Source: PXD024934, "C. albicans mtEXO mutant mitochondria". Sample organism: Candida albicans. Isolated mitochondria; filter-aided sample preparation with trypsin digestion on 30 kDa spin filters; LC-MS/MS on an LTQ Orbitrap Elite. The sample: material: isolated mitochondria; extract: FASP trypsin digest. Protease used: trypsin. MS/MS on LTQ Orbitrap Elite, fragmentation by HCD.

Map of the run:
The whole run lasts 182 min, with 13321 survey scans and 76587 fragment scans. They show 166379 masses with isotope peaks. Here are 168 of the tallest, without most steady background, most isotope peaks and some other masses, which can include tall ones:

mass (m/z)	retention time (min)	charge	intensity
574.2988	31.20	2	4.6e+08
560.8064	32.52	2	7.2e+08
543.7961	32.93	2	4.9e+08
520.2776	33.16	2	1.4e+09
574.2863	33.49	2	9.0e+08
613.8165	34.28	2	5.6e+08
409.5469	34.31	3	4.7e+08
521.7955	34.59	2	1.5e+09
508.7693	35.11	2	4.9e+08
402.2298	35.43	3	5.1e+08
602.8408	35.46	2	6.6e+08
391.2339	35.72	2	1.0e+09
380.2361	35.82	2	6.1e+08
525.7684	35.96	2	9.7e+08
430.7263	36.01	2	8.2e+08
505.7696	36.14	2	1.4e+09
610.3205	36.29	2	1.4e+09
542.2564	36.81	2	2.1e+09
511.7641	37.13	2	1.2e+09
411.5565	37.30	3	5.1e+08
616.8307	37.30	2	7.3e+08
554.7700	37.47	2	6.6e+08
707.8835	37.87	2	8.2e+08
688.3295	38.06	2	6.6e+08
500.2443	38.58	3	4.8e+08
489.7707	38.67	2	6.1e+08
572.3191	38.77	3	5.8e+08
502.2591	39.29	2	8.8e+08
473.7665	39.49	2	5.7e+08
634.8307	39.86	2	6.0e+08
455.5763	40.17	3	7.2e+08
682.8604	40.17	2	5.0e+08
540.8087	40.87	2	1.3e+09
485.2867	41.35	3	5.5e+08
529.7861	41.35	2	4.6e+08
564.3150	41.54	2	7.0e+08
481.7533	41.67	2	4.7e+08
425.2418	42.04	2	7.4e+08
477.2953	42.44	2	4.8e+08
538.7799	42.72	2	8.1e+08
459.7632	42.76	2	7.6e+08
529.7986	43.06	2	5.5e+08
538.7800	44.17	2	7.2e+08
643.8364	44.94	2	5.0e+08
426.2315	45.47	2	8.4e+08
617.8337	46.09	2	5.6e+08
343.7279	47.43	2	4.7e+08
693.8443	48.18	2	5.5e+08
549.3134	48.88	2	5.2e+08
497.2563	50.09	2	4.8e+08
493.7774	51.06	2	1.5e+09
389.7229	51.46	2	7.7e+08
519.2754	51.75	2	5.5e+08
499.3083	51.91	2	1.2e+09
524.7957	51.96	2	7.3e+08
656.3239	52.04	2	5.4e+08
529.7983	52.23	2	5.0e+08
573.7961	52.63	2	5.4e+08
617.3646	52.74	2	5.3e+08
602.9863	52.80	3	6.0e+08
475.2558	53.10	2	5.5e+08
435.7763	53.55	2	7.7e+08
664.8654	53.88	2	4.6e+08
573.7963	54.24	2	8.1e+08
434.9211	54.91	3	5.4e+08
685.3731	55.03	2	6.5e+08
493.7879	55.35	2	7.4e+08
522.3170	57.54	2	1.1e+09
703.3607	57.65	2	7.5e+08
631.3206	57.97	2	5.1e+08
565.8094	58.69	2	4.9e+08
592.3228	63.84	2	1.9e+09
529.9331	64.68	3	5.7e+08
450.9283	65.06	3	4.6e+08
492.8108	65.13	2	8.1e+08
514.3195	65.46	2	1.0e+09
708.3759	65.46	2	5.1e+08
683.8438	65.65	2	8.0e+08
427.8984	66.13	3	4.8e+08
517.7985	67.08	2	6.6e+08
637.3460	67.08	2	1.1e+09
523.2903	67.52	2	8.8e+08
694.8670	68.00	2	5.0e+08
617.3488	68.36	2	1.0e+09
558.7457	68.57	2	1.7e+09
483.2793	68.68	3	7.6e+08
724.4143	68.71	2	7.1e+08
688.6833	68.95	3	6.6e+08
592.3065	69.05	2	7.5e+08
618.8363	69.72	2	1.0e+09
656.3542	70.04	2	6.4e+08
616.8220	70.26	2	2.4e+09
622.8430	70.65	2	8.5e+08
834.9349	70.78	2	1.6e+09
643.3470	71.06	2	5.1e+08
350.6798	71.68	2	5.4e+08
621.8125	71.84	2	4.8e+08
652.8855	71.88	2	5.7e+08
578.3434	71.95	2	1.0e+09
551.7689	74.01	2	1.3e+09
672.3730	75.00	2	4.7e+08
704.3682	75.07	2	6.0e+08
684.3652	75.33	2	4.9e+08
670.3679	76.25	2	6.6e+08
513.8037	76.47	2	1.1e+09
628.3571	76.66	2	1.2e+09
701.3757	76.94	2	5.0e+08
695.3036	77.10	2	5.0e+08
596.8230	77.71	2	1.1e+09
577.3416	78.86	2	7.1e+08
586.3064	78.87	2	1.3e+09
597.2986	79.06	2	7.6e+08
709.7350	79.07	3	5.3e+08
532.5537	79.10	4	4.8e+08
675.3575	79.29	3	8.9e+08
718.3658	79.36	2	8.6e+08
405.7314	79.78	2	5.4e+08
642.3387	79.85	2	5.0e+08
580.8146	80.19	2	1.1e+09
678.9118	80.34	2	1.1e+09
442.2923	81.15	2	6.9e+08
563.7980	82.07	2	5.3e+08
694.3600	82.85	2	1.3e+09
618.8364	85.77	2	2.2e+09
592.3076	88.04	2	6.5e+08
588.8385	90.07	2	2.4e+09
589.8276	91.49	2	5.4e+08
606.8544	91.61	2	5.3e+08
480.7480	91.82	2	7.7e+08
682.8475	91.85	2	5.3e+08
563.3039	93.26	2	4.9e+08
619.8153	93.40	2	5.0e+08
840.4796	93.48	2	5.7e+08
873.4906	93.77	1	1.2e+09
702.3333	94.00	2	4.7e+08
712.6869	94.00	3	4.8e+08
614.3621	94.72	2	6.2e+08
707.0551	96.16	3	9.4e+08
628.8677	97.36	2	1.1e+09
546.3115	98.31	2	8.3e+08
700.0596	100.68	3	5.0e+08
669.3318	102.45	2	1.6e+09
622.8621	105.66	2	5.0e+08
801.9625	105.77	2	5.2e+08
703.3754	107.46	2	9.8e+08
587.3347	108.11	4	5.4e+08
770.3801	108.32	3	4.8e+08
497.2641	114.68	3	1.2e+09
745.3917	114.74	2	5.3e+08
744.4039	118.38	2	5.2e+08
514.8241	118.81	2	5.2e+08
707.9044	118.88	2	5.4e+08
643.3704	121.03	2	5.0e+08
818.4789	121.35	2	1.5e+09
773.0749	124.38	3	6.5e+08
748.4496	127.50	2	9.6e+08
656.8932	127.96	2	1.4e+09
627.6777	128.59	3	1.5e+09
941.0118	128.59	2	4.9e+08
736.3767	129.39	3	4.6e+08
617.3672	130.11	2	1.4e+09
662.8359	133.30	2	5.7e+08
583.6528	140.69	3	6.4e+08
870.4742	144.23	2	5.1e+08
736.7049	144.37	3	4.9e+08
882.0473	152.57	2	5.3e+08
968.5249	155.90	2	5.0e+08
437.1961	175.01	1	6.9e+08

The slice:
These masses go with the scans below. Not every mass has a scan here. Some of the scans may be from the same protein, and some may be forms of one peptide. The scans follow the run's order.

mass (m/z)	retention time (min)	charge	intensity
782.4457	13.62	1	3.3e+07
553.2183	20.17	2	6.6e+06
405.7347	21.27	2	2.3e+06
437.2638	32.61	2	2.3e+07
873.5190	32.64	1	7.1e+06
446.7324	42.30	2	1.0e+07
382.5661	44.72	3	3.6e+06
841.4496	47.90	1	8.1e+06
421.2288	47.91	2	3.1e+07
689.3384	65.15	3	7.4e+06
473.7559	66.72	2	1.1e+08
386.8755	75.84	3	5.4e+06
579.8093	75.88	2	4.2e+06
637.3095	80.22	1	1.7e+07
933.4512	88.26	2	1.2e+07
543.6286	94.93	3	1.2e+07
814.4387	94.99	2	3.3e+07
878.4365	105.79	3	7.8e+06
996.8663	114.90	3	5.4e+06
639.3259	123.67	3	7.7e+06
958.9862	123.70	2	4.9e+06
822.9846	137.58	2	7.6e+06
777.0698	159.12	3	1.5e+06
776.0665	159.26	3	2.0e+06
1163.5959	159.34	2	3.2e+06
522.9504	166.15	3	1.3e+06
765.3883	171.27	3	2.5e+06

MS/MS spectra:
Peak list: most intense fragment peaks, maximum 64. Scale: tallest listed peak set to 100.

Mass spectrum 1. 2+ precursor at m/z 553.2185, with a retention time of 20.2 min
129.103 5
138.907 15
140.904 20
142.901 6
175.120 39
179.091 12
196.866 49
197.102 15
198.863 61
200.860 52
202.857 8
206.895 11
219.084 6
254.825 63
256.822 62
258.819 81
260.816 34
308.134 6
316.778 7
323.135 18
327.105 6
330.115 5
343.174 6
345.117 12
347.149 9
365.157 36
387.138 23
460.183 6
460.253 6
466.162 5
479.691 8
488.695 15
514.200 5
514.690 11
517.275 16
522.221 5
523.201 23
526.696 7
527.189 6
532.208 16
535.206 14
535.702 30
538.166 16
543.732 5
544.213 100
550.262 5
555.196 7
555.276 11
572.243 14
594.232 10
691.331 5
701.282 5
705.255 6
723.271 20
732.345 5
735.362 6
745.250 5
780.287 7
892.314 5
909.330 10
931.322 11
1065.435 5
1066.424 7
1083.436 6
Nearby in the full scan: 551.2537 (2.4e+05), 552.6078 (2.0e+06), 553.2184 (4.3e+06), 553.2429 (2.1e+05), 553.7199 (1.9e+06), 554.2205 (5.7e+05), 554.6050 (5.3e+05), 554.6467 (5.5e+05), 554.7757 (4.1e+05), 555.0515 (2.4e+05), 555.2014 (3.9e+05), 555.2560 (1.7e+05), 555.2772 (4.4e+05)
Hits: no reliable match

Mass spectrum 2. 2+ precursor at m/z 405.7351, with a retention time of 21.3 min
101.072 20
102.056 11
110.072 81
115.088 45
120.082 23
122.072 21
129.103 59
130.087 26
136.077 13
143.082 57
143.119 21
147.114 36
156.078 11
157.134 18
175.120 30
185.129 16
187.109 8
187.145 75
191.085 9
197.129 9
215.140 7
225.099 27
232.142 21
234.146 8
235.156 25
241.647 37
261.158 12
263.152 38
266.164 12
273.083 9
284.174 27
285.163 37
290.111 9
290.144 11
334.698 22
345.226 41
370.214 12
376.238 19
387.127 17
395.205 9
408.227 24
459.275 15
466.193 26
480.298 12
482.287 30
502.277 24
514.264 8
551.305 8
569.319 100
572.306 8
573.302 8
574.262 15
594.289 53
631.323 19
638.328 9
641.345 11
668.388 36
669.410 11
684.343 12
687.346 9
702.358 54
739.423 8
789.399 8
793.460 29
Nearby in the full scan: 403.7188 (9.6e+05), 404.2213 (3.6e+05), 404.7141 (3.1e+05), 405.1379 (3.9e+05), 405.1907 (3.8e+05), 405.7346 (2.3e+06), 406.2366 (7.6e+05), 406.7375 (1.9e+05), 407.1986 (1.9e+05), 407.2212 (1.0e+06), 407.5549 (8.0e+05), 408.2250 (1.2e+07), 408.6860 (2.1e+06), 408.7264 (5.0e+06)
Hits:
1. AAVSHLGR	99%
Source protein: Uncharacterized protein (CAALFM_C104460CA, Q59RC4)
Ions assigned:
175.120,y1
232.142,y2
345.226,y3
482.287,y4
241.647,y4++
569.319,y5
285.163,y5++
668.388,y6
334.698,y6++
739.423,y7
370.214,y7++
143.082,b2
551.305,y5-H2O
115.088,a2
395.205,int. AVSH
110.072,imm(H)

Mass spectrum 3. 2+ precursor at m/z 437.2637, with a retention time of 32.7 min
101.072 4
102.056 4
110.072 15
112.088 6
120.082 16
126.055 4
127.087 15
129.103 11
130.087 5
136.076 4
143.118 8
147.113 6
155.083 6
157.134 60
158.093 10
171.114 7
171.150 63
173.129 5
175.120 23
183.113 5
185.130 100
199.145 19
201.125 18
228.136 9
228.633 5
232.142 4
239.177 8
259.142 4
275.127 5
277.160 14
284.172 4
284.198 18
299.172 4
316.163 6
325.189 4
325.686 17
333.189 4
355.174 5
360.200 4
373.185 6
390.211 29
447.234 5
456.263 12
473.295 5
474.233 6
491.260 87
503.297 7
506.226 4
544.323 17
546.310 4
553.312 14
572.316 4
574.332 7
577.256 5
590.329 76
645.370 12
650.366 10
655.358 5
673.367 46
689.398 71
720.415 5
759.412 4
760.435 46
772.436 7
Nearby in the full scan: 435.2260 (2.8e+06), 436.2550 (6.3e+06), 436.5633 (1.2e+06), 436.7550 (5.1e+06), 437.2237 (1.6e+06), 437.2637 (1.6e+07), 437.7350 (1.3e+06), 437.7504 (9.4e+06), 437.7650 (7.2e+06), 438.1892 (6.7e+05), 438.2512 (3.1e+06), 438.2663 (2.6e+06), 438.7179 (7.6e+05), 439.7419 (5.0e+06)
Hits:
1. IAVVTGGTR	99%
Source protein: Uncharacterized protein (CAALFM_C104460CA, Q59RC4)
Ions assigned:
175.120,y1
333.189,y3
390.211,y4
491.260,y5
590.329,y6
689.398,y7
760.435,y8
185.130,b2
284.198,b3
158.093,y1-NH3
259.142,y2-NH3
316.163,y3-NH3
373.185,y4-NH3
474.233,y5-NH3
572.316,y6-H2O
157.134,a2
143.118,int. AV-CO
171.114,int. AV
171.150,int. VV-CO
173.129,int. VT-CO
183.113,int. VT-H2O
199.145,int. VV
201.125,int. VT
112.088,imm(R-NH3)
Probably co-isolated: LNAAIGASR (2+), giving b2 228.136, b3 299.172, y5 503.297, y6 574.332, y7 645.370, y8 759.412

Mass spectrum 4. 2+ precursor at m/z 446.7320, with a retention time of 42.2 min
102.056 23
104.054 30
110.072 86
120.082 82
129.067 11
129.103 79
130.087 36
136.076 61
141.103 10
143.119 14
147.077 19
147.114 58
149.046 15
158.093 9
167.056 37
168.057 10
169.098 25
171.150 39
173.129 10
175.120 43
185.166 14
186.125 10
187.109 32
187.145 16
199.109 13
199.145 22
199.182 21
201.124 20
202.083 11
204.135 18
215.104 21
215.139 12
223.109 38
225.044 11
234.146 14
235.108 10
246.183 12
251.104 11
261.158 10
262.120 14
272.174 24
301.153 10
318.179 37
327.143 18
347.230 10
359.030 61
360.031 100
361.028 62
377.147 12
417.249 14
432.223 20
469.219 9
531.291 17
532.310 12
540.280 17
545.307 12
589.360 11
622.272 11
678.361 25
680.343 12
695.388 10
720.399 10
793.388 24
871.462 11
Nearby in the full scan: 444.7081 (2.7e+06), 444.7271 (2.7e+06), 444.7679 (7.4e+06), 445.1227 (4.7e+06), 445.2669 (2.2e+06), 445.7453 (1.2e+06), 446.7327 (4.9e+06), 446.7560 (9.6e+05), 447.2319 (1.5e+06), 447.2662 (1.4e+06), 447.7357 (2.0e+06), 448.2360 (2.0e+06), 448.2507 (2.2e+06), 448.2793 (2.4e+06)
Hits:
1. VDFNVNGK	99%
Source protein: Uncharacterized protein (CAALFM_C104460CA, Q59RC4)
Ions assigned:
147.114,y1
204.135,y2
318.179,y3
417.249,y4
531.291,y5
678.361,y6
793.388,y7
215.104,b2
129.103,y1-H2O
130.087,y1-NH3
186.125,y2-H2O
301.153,y3-NH3
187.109,a2
377.147,int. DFN
120.082,imm(F)

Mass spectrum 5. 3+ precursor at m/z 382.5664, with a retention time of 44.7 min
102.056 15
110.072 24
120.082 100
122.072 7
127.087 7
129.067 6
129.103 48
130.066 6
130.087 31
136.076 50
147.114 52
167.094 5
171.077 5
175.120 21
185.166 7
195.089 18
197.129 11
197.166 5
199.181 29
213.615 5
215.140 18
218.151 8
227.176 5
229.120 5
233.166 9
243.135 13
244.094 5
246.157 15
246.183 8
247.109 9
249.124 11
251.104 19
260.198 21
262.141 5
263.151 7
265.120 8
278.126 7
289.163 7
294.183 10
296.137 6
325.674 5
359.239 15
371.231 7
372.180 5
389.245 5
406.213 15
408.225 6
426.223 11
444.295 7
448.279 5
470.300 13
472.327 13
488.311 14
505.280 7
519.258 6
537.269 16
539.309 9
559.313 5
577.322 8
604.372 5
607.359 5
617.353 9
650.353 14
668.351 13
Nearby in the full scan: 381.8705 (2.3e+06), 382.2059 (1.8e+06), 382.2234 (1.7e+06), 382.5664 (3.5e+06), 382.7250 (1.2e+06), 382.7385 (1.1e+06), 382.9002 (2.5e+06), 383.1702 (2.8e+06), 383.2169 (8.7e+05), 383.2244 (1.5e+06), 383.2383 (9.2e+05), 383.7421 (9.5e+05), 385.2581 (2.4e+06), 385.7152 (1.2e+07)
Hits:
1. KVELVESTIK	99%
Source protein: Glucosamine-6-phosphate isomerase (NAG1, Q04802)
Ions assigned:
147.114,y1
260.198,y2
448.279,y4
577.322,y5
289.163,y5++
470.300,b4
129.103,y1-H2O
130.087,y1-NH3
559.313,y5-H2O
102.056,imm(E)

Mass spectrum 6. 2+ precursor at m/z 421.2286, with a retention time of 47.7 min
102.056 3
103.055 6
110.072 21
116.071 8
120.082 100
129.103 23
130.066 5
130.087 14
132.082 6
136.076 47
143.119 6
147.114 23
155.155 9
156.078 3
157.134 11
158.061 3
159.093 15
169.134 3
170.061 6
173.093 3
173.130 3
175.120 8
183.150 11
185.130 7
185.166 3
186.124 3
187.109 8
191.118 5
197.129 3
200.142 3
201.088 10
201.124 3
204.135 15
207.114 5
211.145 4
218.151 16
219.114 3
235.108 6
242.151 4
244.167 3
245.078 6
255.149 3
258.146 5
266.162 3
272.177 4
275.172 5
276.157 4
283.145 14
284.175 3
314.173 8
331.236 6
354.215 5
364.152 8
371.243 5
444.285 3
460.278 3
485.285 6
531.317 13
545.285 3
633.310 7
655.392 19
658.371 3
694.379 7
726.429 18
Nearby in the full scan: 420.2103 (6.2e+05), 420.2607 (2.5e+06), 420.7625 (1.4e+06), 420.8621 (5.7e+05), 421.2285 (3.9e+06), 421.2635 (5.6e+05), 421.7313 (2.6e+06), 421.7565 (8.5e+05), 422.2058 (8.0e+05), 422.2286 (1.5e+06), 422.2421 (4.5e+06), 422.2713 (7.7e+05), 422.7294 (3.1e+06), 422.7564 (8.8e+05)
Hits:
1. FYAEIAK	99%
Source protein: Uncharacterized protein (CAALFM_C104460CA, Q59RC4)
Ions assigned:
147.114,y1
218.151,y2
331.236,y3
460.278,y4
531.317,y5
266.162,y5++
694.379,y6
129.103,y1-H2O
130.087,y1-NH3
200.142,y2-H2O
201.124,y2-NH3
283.145,a2
157.134,int. IA-CO
173.093,int. AE-CO
185.130,int. IA
201.088,int. AE
207.114,int. YA-CO
235.108,int. YA
314.173,int. AEI
364.152,int. YAE
102.056,imm(E)
120.082,imm(F)
136.076,imm(Y)

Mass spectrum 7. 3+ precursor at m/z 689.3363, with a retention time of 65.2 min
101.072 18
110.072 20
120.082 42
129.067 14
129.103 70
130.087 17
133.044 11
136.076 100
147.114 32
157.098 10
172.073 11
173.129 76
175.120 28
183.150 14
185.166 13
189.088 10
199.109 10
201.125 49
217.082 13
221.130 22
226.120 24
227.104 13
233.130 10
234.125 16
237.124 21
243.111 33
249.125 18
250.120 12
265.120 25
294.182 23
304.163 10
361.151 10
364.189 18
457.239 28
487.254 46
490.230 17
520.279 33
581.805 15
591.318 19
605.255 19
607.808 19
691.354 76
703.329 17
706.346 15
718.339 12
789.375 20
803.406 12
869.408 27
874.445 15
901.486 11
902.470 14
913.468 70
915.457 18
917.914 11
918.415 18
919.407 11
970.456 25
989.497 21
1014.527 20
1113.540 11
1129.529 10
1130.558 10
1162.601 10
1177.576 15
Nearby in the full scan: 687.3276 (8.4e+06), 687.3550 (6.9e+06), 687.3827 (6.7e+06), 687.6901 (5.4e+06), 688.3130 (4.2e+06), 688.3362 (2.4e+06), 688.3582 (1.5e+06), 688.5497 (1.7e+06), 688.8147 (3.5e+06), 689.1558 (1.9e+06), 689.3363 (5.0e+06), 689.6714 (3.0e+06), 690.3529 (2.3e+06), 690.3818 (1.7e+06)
Hits: no reliable match
A peptide near this m/z would explain some peaks: AGNYTYDAPEFK (2+), giving b2 129.067, y1 147.114, b3 243.111, y2 294.182, y4 520.279, y5 591.318, y6 706.346, y7 869.408, y8 970.456

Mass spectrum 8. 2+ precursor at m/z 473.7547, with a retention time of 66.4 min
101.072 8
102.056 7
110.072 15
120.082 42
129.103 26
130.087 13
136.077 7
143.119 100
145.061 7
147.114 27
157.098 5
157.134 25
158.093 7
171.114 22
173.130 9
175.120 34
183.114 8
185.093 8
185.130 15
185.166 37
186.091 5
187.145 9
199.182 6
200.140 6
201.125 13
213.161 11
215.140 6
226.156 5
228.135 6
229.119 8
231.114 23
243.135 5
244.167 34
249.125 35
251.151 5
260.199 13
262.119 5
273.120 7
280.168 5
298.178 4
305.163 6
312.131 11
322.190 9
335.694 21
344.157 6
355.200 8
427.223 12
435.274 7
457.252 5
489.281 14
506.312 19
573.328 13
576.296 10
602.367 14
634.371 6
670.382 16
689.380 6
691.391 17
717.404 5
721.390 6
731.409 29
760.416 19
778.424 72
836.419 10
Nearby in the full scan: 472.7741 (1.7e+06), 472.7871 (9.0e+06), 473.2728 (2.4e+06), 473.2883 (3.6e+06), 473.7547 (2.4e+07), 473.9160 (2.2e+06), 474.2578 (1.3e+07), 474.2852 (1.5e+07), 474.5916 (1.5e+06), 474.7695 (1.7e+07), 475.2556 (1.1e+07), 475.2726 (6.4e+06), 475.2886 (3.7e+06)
Hits: not identified

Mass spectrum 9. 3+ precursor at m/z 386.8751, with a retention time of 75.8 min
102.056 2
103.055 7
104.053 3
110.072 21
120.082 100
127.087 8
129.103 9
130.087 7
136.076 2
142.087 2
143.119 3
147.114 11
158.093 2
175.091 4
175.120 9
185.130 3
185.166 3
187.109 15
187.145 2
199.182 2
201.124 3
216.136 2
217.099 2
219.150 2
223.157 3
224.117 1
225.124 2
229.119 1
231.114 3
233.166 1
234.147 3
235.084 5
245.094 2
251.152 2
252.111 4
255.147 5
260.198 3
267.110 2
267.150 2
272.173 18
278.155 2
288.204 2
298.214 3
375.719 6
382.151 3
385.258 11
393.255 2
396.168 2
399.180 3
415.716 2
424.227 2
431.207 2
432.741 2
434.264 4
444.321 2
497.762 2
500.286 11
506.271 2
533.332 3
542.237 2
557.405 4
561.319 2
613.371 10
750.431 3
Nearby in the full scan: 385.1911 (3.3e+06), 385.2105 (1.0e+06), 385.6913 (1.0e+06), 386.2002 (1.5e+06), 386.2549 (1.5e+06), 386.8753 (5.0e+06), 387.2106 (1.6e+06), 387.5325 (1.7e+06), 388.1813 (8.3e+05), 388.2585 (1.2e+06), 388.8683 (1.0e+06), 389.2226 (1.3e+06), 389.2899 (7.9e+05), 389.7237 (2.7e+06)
Hits:
1. FFNHIDIPR	99%
Source protein: Glucosamine-6-phosphate isomerase (NAG1, Q04802)
Ions assigned:
175.120,y1
272.173,y2
385.258,y3
500.286,y4
613.371,y5
750.431,y6
375.719,y6++
432.741,y7++
506.271,y8++
158.093,y1-NH3
255.147,y2-NH3
424.227,y7-NH3++
497.762,y8-NH3++
267.150,a2
201.124,int. ID-CO
223.157,int. HI-CO
224.117,int. NH-CO
229.119,int. ID
251.152,int. HI
252.111,int. NH
399.180,int. FNH
110.072,imm(H)
120.082,imm(F)

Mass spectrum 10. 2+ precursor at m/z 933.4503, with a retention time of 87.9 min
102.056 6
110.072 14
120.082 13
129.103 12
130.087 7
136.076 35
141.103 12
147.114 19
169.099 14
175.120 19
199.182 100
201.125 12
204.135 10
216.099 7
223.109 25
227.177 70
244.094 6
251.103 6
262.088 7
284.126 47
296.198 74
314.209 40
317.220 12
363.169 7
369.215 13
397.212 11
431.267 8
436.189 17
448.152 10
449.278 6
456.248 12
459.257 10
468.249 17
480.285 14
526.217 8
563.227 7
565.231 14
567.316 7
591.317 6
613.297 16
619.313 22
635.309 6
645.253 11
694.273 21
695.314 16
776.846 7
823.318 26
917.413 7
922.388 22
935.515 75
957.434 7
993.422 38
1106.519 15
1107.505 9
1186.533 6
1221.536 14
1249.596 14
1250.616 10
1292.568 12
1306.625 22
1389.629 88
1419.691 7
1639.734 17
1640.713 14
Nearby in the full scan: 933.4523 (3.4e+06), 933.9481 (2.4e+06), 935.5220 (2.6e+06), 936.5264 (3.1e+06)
Hits:
1. IISYPADIAVEEEC[Carbamidomethyl]EK	99%
Source protein: Uncharacterized protein (CAALFM_C104460CA, Q59RC4)
Ions assigned:
147.114,y1
436.189,y3
565.231,y4
694.273,y5
823.318,y6
922.388,y7
993.422,y8
1106.519,y9
1221.536,y10
1292.568,y11
1389.629,y12
695.314,y12++
776.846,y13++
1639.734,y14
227.177,b2
314.209,b3
129.103,y1-H2O
130.087,y1-NH3
296.198,b3-H2O
459.257,b4-H2O
199.182,a2
141.103,int. PA-CO
169.099,int. PA
201.125,int. IS
223.109,int. SY-CO
251.103,int. SY
284.126,int. PAD
397.212,int. PADI
468.249,int. PADIA
567.316,int. PADIAV
102.056,imm(E)
136.076,imm(Y)

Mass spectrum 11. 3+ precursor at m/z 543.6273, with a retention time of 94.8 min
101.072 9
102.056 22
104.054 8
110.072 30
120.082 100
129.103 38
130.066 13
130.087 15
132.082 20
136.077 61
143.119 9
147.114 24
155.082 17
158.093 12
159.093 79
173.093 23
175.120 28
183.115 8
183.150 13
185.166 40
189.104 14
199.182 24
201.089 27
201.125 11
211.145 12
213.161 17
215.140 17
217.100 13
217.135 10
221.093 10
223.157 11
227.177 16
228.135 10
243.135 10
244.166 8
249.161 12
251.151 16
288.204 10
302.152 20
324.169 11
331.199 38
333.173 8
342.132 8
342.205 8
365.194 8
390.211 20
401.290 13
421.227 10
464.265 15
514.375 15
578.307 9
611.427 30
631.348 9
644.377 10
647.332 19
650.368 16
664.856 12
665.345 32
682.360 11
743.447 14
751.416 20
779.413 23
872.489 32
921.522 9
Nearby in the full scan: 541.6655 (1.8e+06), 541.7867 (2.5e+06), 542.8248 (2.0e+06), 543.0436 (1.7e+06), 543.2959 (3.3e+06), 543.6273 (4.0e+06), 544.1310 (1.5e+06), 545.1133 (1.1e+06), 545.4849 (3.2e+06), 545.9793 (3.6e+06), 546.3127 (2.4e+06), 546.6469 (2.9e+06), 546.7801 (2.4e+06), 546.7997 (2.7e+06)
Hits:
1. HINVNSIAPGFFPSK with an M+1 precursor	99%
Source protein: Uncharacterized protein (CAALFM_C104460CA, Q59RC4)
Ions assigned:
147.114,y1
331.199,y3
682.360,y6
779.413,y7
390.211,y7++
251.151,b2
365.194,b3
464.265,b4
578.307,b5
665.345,b6
333.173,b6++
129.103,y1-H2O
130.087,y1-NH3
647.332,b6-H2O
324.169,b6-H2O++
223.157,a2
302.152,int. PGF
110.072,imm(H)
120.082,imm(F)

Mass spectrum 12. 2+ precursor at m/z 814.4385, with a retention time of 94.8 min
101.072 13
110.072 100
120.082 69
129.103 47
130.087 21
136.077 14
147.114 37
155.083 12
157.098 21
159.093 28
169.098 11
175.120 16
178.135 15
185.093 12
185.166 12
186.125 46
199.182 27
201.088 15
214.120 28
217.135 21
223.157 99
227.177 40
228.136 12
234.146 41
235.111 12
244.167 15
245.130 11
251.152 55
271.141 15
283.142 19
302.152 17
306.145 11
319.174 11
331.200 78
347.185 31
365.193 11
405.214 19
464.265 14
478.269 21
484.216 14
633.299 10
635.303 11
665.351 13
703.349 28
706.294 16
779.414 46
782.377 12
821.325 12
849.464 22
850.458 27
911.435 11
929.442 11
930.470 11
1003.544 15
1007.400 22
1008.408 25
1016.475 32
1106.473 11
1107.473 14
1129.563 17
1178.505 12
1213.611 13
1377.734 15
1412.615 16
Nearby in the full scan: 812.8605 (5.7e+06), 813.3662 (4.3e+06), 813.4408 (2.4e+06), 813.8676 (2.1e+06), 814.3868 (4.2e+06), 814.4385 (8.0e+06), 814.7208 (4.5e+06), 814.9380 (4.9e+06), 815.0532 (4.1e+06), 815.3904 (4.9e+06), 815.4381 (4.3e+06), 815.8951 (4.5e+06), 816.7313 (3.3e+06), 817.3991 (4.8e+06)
Hits:
1. HINVNSIAPGFFPSK	99%
Source protein: Uncharacterized protein (CAALFM_C104460CA, Q59RC4)
Ions assigned:
147.114,y1
234.146,y2
331.200,y3
478.269,y4
779.414,y7
850.458,y8
1377.734,y13
251.152,b2
365.193,b3
464.265,b4
849.464,b8
1003.544,b10
129.103,y1-H2O
130.087,y1-NH3
347.185,b3-H2O
223.157,a2
155.083,int. PG
157.098,int. PS-CO
169.098,int. AP
185.093,int. PS
186.125,int. NV-CO
214.120,int. NV
217.135,int. FP-CO
228.136,int. IN
245.130,int. FP
302.152,int. PGF
110.072,imm(H)
120.082,imm(F)

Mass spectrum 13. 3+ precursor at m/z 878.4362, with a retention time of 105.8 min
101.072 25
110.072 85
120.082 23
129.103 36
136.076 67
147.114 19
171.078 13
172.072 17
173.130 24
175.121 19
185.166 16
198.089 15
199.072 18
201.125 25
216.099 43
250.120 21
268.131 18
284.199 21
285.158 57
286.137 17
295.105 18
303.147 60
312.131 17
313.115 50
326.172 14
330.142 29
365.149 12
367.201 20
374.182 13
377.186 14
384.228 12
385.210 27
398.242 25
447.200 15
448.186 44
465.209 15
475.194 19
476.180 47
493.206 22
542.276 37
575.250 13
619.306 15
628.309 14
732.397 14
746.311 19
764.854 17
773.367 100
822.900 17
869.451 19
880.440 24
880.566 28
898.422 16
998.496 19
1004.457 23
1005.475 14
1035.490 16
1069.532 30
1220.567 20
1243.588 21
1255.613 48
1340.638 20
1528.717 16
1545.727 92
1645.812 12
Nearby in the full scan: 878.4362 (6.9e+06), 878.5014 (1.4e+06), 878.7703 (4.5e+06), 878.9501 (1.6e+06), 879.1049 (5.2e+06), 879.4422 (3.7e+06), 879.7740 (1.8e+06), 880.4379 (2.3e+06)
Hits:
1. QSNYVNGIIVPLDGGAHNNQPAAHF	90%
Source protein: Uncharacterized protein (CAALFM_C104460CA, Q59RC4)
Ions assigned:
303.147,y2
374.182,y3
542.276,y5
898.422,y8
1035.490,y9
1220.567,y12
1545.727,y15
773.367,y15++
822.900,y16++
216.099,b2
330.142,b3
493.206,b4
1528.717,y15-NH3
764.854,y15-NH3++
198.089,b2-H2O
199.072,b2-NH3
312.131,b3-H2O
313.115,b3-NH3
475.194,b4-H2O
476.180,b4-NH3
575.250,b5-NH3
746.311,b7-NH3
101.072,a1
465.209,a4
172.072,int. NG
284.199,int. GII
285.158,int. NGI
326.172,int. PLD
365.149,int. SNY
377.186,int. NYV
384.228,int. VNGI
398.242,int. NGII
110.072,imm(H)
120.082,imm(F)
136.076,imm(Y)
Probably co-isolated: SLTTVWAEHLSEEVR (2+), giving y1 175.121, b2 201.125, y5 619.306, y6 732.397, y7 869.451, y8 998.496, y9 1069.532, y10 1255.613

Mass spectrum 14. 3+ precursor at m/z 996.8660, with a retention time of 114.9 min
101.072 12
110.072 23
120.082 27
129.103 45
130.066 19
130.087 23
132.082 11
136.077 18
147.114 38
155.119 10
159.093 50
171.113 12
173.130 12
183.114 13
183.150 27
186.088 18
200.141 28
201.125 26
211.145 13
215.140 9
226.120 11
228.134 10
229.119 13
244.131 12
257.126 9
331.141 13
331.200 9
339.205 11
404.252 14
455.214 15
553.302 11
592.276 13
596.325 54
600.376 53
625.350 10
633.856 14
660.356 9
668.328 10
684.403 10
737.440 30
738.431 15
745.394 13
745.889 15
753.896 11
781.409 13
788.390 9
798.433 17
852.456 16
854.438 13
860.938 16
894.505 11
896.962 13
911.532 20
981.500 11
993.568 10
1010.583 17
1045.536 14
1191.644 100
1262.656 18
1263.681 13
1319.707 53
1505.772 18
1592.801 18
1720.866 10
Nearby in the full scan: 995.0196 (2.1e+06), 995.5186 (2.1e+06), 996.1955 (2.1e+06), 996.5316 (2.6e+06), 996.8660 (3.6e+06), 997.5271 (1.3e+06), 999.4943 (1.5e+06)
Hits:
1. QVDKVDILVANAGASWGAPLEDHPVSAVK with an M+2 precursor	99%
Source protein: Uncharacterized protein (CAALFM_C104460CA, Q59RC4)
Ions assigned:
147.114,y1
404.252,y4
600.376,y6
737.440,y7
852.456,y8
981.500,y9
1191.644,y11
596.325,y11++
1262.656,y12
1319.707,y13
660.356,y13++
1505.772,y14
1592.801,y15
1720.866,y17
860.938,y17++
228.134,b2
798.433,b7
911.532,b8
1010.583,b9
633.856,b12++
129.103,y1-H2O
130.087,y1-NH3
788.390,y15-NH3++
553.302,b5-NH3
668.328,b6-NH3
781.409,b7-NH3
894.505,b8-NH3
993.568,b9-NH3
625.350,b12-NH3++
854.438,b17-NH3++
101.072,a1
200.141,a2
171.113,int. VA
183.150,int. PL-CO
186.088,int. AN
201.125,int. DI-CO
211.145,int. PL
226.120,int. GAP
229.119,int. DI
244.131,int. DK
257.126,int. ANA
331.141,int. SWG
339.205,int. GAPL
455.214,int. PLED
592.276,int. PLEDH
110.072,imm(H)
159.093,imm(W)

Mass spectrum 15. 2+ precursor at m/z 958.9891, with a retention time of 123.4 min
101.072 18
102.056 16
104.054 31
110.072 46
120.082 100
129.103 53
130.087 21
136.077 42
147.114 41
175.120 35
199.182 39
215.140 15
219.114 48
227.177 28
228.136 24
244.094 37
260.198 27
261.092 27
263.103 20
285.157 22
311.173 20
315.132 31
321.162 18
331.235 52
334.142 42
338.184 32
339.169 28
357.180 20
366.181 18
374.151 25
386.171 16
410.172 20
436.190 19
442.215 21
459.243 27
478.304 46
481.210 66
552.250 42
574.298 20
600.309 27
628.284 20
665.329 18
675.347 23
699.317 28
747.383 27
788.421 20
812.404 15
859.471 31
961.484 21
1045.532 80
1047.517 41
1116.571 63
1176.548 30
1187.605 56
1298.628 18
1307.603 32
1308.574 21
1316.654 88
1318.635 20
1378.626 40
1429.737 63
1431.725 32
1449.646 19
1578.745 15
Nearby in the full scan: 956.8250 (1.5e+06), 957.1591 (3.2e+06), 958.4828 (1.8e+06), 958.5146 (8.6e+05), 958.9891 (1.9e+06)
Hits:
1. MANGLIEAAGEALTSTNPR with an M+1 precursor	99%
Source protein: Uncharacterized protein (CAALFM_C104460CA, Q59RC4)
Ions assigned:
175.120,y1
574.298,y5
675.347,y6
859.471,y8
1045.532,y10
1116.571,y11
1187.605,y12
1316.654,y13
1429.737,y14
374.151,b4
1298.628,y13-H2O
285.157,int. NGL
102.056,imm(E)
104.054,imm(M)

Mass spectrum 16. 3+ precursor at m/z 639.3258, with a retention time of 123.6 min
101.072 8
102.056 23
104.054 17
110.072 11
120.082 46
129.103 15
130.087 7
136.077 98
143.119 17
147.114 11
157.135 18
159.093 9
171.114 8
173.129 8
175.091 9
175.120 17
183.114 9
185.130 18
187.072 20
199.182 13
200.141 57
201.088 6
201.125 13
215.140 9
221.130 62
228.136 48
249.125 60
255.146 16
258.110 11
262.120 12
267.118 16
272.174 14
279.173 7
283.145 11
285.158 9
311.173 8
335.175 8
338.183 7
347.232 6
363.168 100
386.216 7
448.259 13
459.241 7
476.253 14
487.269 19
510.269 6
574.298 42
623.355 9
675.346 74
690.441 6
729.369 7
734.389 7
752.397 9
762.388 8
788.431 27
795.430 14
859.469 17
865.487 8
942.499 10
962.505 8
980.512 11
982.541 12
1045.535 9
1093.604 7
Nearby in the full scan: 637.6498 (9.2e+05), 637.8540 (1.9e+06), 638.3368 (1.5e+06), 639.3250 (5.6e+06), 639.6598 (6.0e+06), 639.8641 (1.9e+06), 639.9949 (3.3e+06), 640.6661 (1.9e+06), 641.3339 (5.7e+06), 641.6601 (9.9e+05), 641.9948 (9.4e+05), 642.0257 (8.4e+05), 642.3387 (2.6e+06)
Hits:
1. MANGLIEAAGEALTSTNPR	99%
Source protein: Uncharacterized protein (CAALFM_C104460CA, Q59RC4)
Ions assigned:
175.120,y1
272.174,y2
386.216,y3
487.269,y4
574.298,y5
675.346,y6
788.431,y7
859.469,y8
1045.535,y10
729.369,b7
255.146,y2-NH3
175.091,a2
258.110,int. AGE
285.158,int. NGL
102.056,imm(E)
104.054,imm(M)

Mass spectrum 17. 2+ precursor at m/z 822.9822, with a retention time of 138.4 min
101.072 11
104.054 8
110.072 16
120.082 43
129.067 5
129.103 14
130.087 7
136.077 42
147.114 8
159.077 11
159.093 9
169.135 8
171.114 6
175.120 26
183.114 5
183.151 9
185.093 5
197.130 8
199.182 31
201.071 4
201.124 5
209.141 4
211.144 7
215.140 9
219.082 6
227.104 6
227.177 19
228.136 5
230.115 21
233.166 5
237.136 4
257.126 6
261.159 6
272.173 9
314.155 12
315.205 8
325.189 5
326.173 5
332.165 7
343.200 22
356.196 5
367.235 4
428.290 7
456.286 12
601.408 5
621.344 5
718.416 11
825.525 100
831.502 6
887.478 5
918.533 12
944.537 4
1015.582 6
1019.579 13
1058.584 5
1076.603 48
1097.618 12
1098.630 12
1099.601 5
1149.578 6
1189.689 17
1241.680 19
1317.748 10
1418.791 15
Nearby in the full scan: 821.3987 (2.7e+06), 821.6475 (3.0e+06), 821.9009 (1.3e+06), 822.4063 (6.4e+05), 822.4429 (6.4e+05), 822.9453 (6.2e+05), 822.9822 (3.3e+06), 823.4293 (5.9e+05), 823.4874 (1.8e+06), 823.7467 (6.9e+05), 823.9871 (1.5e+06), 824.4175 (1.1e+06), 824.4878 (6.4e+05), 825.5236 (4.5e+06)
Hits:
1. IITGALGTSITTILDR	75%
Ions assigned:
175.120,y1
718.416,y6
831.502,y7
918.533,y8
1019.579,y9
1076.603,y10
1189.689,y11
1317.748,y13
1418.791,y14
227.177,b2
456.286,b5
1058.584,y10-H2O
367.235,b4-H2O
199.182,a2
428.290,a5
230.115,int. TGA
343.200,int. ITGA

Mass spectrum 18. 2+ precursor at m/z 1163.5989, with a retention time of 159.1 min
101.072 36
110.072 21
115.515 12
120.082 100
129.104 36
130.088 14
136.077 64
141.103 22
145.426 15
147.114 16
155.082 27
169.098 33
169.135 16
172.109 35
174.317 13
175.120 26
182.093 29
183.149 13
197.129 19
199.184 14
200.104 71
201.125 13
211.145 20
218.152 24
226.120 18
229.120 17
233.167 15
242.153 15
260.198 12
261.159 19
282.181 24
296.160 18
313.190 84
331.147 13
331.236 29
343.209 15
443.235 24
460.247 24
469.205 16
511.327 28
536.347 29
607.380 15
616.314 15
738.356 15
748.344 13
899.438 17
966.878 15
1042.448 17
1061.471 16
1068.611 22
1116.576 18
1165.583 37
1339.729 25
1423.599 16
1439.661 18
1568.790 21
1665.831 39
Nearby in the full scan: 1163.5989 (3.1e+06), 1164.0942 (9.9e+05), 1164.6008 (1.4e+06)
Hits:
1. QAIFSNPNDAAEYLANYIIAK	99%
Source protein: Glucosamine-6-phosphate isomerase (NAG1, Q04802)
Ions assigned:
147.114,y1
218.152,y2
331.236,y3
607.380,y5
1068.611,y9
1339.729,y12
1568.790,y14
1665.831,y15
200.104,b2
313.190,b3
460.247,b4
129.104,y1-H2O
130.088,y1-NH3
201.125,y2-NH3
182.093,b2-H2O
296.160,b3-NH3
443.235,b4-NH3
101.072,a1
172.109,a2
233.167,int. IF-CO
261.159,int. IF
469.205,int. PNDAA
120.082,imm(F)
136.077,imm(Y)

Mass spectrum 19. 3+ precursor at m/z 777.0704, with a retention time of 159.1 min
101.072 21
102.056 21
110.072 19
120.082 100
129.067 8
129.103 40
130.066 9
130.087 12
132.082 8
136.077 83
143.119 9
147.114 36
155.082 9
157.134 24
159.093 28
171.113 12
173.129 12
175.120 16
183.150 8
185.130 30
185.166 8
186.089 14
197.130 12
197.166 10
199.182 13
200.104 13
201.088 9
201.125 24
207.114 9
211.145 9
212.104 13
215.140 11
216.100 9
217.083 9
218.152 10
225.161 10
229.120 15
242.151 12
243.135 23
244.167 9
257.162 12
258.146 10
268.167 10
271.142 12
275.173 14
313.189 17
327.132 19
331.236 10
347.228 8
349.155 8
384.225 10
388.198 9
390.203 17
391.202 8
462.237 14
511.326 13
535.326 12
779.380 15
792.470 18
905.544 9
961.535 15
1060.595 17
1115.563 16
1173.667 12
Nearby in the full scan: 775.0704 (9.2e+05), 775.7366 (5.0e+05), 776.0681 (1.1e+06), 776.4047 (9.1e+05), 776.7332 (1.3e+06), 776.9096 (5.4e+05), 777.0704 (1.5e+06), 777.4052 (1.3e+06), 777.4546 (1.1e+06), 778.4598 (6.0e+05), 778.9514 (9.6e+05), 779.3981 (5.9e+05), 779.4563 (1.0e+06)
Hits:
1. QAIFSNPNDAAEYLANYIIAK with an M+3 precursor	85%
Source protein: Glucosamine-6-phosphate isomerase (NAG1, Q04802)
Ions assigned:
147.114,y1
218.152,y2
331.236,y3
792.470,y7
905.544,y8
200.104,b2
313.189,b3
129.103,y1-H2O
130.087,y1-NH3
201.125,y2-NH3
101.072,a1
327.132,int. PND
349.155,int. FSN
391.202,int. NYI
462.237,int. IFSN
102.056,imm(E)
120.082,imm(F)
136.077,imm(Y)

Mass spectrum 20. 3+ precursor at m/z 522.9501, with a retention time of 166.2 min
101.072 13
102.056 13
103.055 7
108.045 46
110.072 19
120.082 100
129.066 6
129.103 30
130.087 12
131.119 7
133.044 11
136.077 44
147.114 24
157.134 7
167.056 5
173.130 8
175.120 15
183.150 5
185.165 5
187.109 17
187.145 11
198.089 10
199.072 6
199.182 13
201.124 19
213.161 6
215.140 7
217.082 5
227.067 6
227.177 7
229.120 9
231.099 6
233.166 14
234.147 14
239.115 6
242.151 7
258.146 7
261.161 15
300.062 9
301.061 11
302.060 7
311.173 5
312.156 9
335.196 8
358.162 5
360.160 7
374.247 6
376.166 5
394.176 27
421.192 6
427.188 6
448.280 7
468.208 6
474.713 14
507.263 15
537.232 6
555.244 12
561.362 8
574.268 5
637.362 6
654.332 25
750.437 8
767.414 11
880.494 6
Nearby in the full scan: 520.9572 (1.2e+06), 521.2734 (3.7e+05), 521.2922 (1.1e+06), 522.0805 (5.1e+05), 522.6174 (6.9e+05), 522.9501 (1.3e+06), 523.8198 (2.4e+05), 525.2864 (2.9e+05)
Hits:
1. EDIQSLLIFLC[Carbamidomethyl]SK with an M+1 precursor	99%
Source protein: Uncharacterized protein (CAALFM_C104460CA, Q59RC4)
Ions assigned:
147.114,y1
234.147,y2
394.176,y3
507.263,y4
654.332,y5
767.414,y6
880.494,y7
358.162,b3
129.103,y1-H2O
130.087,y1-NH3
376.166,y3-H2O
227.067,b2-H2O
468.208,b4-H2O
555.244,b5-H2O
102.056,a1
217.082,a2
374.247,int. LIF
421.192,int. FLC[Carbamidomethyl]
101.072,imm(Q)
120.082,imm(F)
133.044,imm(C(cam))

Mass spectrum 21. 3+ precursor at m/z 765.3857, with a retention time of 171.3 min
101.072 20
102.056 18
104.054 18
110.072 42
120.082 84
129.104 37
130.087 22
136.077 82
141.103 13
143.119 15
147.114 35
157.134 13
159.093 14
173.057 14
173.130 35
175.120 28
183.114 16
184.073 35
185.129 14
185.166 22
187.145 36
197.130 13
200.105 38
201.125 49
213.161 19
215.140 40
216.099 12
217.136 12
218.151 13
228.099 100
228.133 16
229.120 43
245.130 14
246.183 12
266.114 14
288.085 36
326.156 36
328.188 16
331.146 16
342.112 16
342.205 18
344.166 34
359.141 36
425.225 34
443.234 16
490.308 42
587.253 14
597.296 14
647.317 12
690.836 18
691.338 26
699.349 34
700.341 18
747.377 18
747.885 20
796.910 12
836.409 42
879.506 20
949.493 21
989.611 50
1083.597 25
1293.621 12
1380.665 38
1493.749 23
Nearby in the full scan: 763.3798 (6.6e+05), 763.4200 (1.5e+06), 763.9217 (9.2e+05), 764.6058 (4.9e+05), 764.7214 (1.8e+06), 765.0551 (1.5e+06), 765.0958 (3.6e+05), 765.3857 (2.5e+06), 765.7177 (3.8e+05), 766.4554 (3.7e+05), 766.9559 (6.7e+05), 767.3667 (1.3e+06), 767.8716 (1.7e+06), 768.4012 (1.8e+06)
Hits: unknown

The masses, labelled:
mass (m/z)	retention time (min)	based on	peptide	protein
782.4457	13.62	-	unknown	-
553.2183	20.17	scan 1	unknown	-
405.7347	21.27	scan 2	AAVSHLGR	Uncharacterized protein (Q59RC4)
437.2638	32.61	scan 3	IAVVTGGTR	Uncharacterized protein (Q59RC4)
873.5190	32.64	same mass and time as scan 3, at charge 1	IAVVTGGTR	Uncharacterized protein (Q59RC4)
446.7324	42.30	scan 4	VDFNVNGK	Uncharacterized protein (Q59RC4)
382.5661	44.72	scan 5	KVELVESTIK	NAG1
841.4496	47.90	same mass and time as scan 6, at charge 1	FYAEIAK	Uncharacterized protein (Q59RC4)
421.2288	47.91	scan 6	FYAEIAK	Uncharacterized protein (Q59RC4)
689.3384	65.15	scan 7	unknown	-
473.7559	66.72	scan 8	unknown	-
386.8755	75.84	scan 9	FFNHIDIPR	NAG1
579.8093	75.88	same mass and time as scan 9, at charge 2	FFNHIDIPR	NAG1
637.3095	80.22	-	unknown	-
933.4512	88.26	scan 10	IISYPADIAVEEEC[Carbamidomethyl]EK	Uncharacterized protein (Q59RC4)
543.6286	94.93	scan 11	HINVNSIAPGFFPSK with an M+1 precursor	Uncharacterized protein (Q59RC4)
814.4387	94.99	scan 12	HINVNSIAPGFFPSK	Uncharacterized protein (Q59RC4)
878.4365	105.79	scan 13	QSNYVNGIIVPLDGGAHNNQPAAHF	Uncharacterized protein (Q59RC4)
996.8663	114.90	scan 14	QVDKVDILVANAGASWGAPLEDHPVSAVK with an M+2 precursor	Uncharacterized protein (Q59RC4)
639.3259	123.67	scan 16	MANGLIEAAGEALTSTNPR	Uncharacterized protein (Q59RC4)
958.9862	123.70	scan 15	MANGLIEAAGEALTSTNPR with an M+1 precursor	Uncharacterized protein (Q59RC4)
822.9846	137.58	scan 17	IITGALGTSITTILDR (uncertain)	-
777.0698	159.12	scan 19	QAIFSNPNDAAEYLANYIIAK with an M+3 precursor	NAG1
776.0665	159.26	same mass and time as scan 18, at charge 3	QAIFSNPNDAAEYLANYIIAK	NAG1
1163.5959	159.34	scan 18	QAIFSNPNDAAEYLANYIIAK	NAG1
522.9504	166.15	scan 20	EDIQSLLIFLC[Carbamidomethyl]SK with an M+1 precursor	Uncharacterized protein (Q59RC4)
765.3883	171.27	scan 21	unknown	-

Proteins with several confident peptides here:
- Scans 2, 3, 4, 6, 10, 11, 12, 13, 14, 15, 16 and 20: 10 peptides of Uncharacterized protein (CAALFM_C104460CA, Q59RC4). These scans cover residues 2-18, 66-117, 175-182, 192-225 and 232-269 of its 269 residues.
- Scans 5, 9, 18 and 19: 3 peptides of Glucosamine-6-phosphate isomerase (NAG1, Q04802). These scans cover residues 3-23, 89-97 and 155-164 of its 248 residues.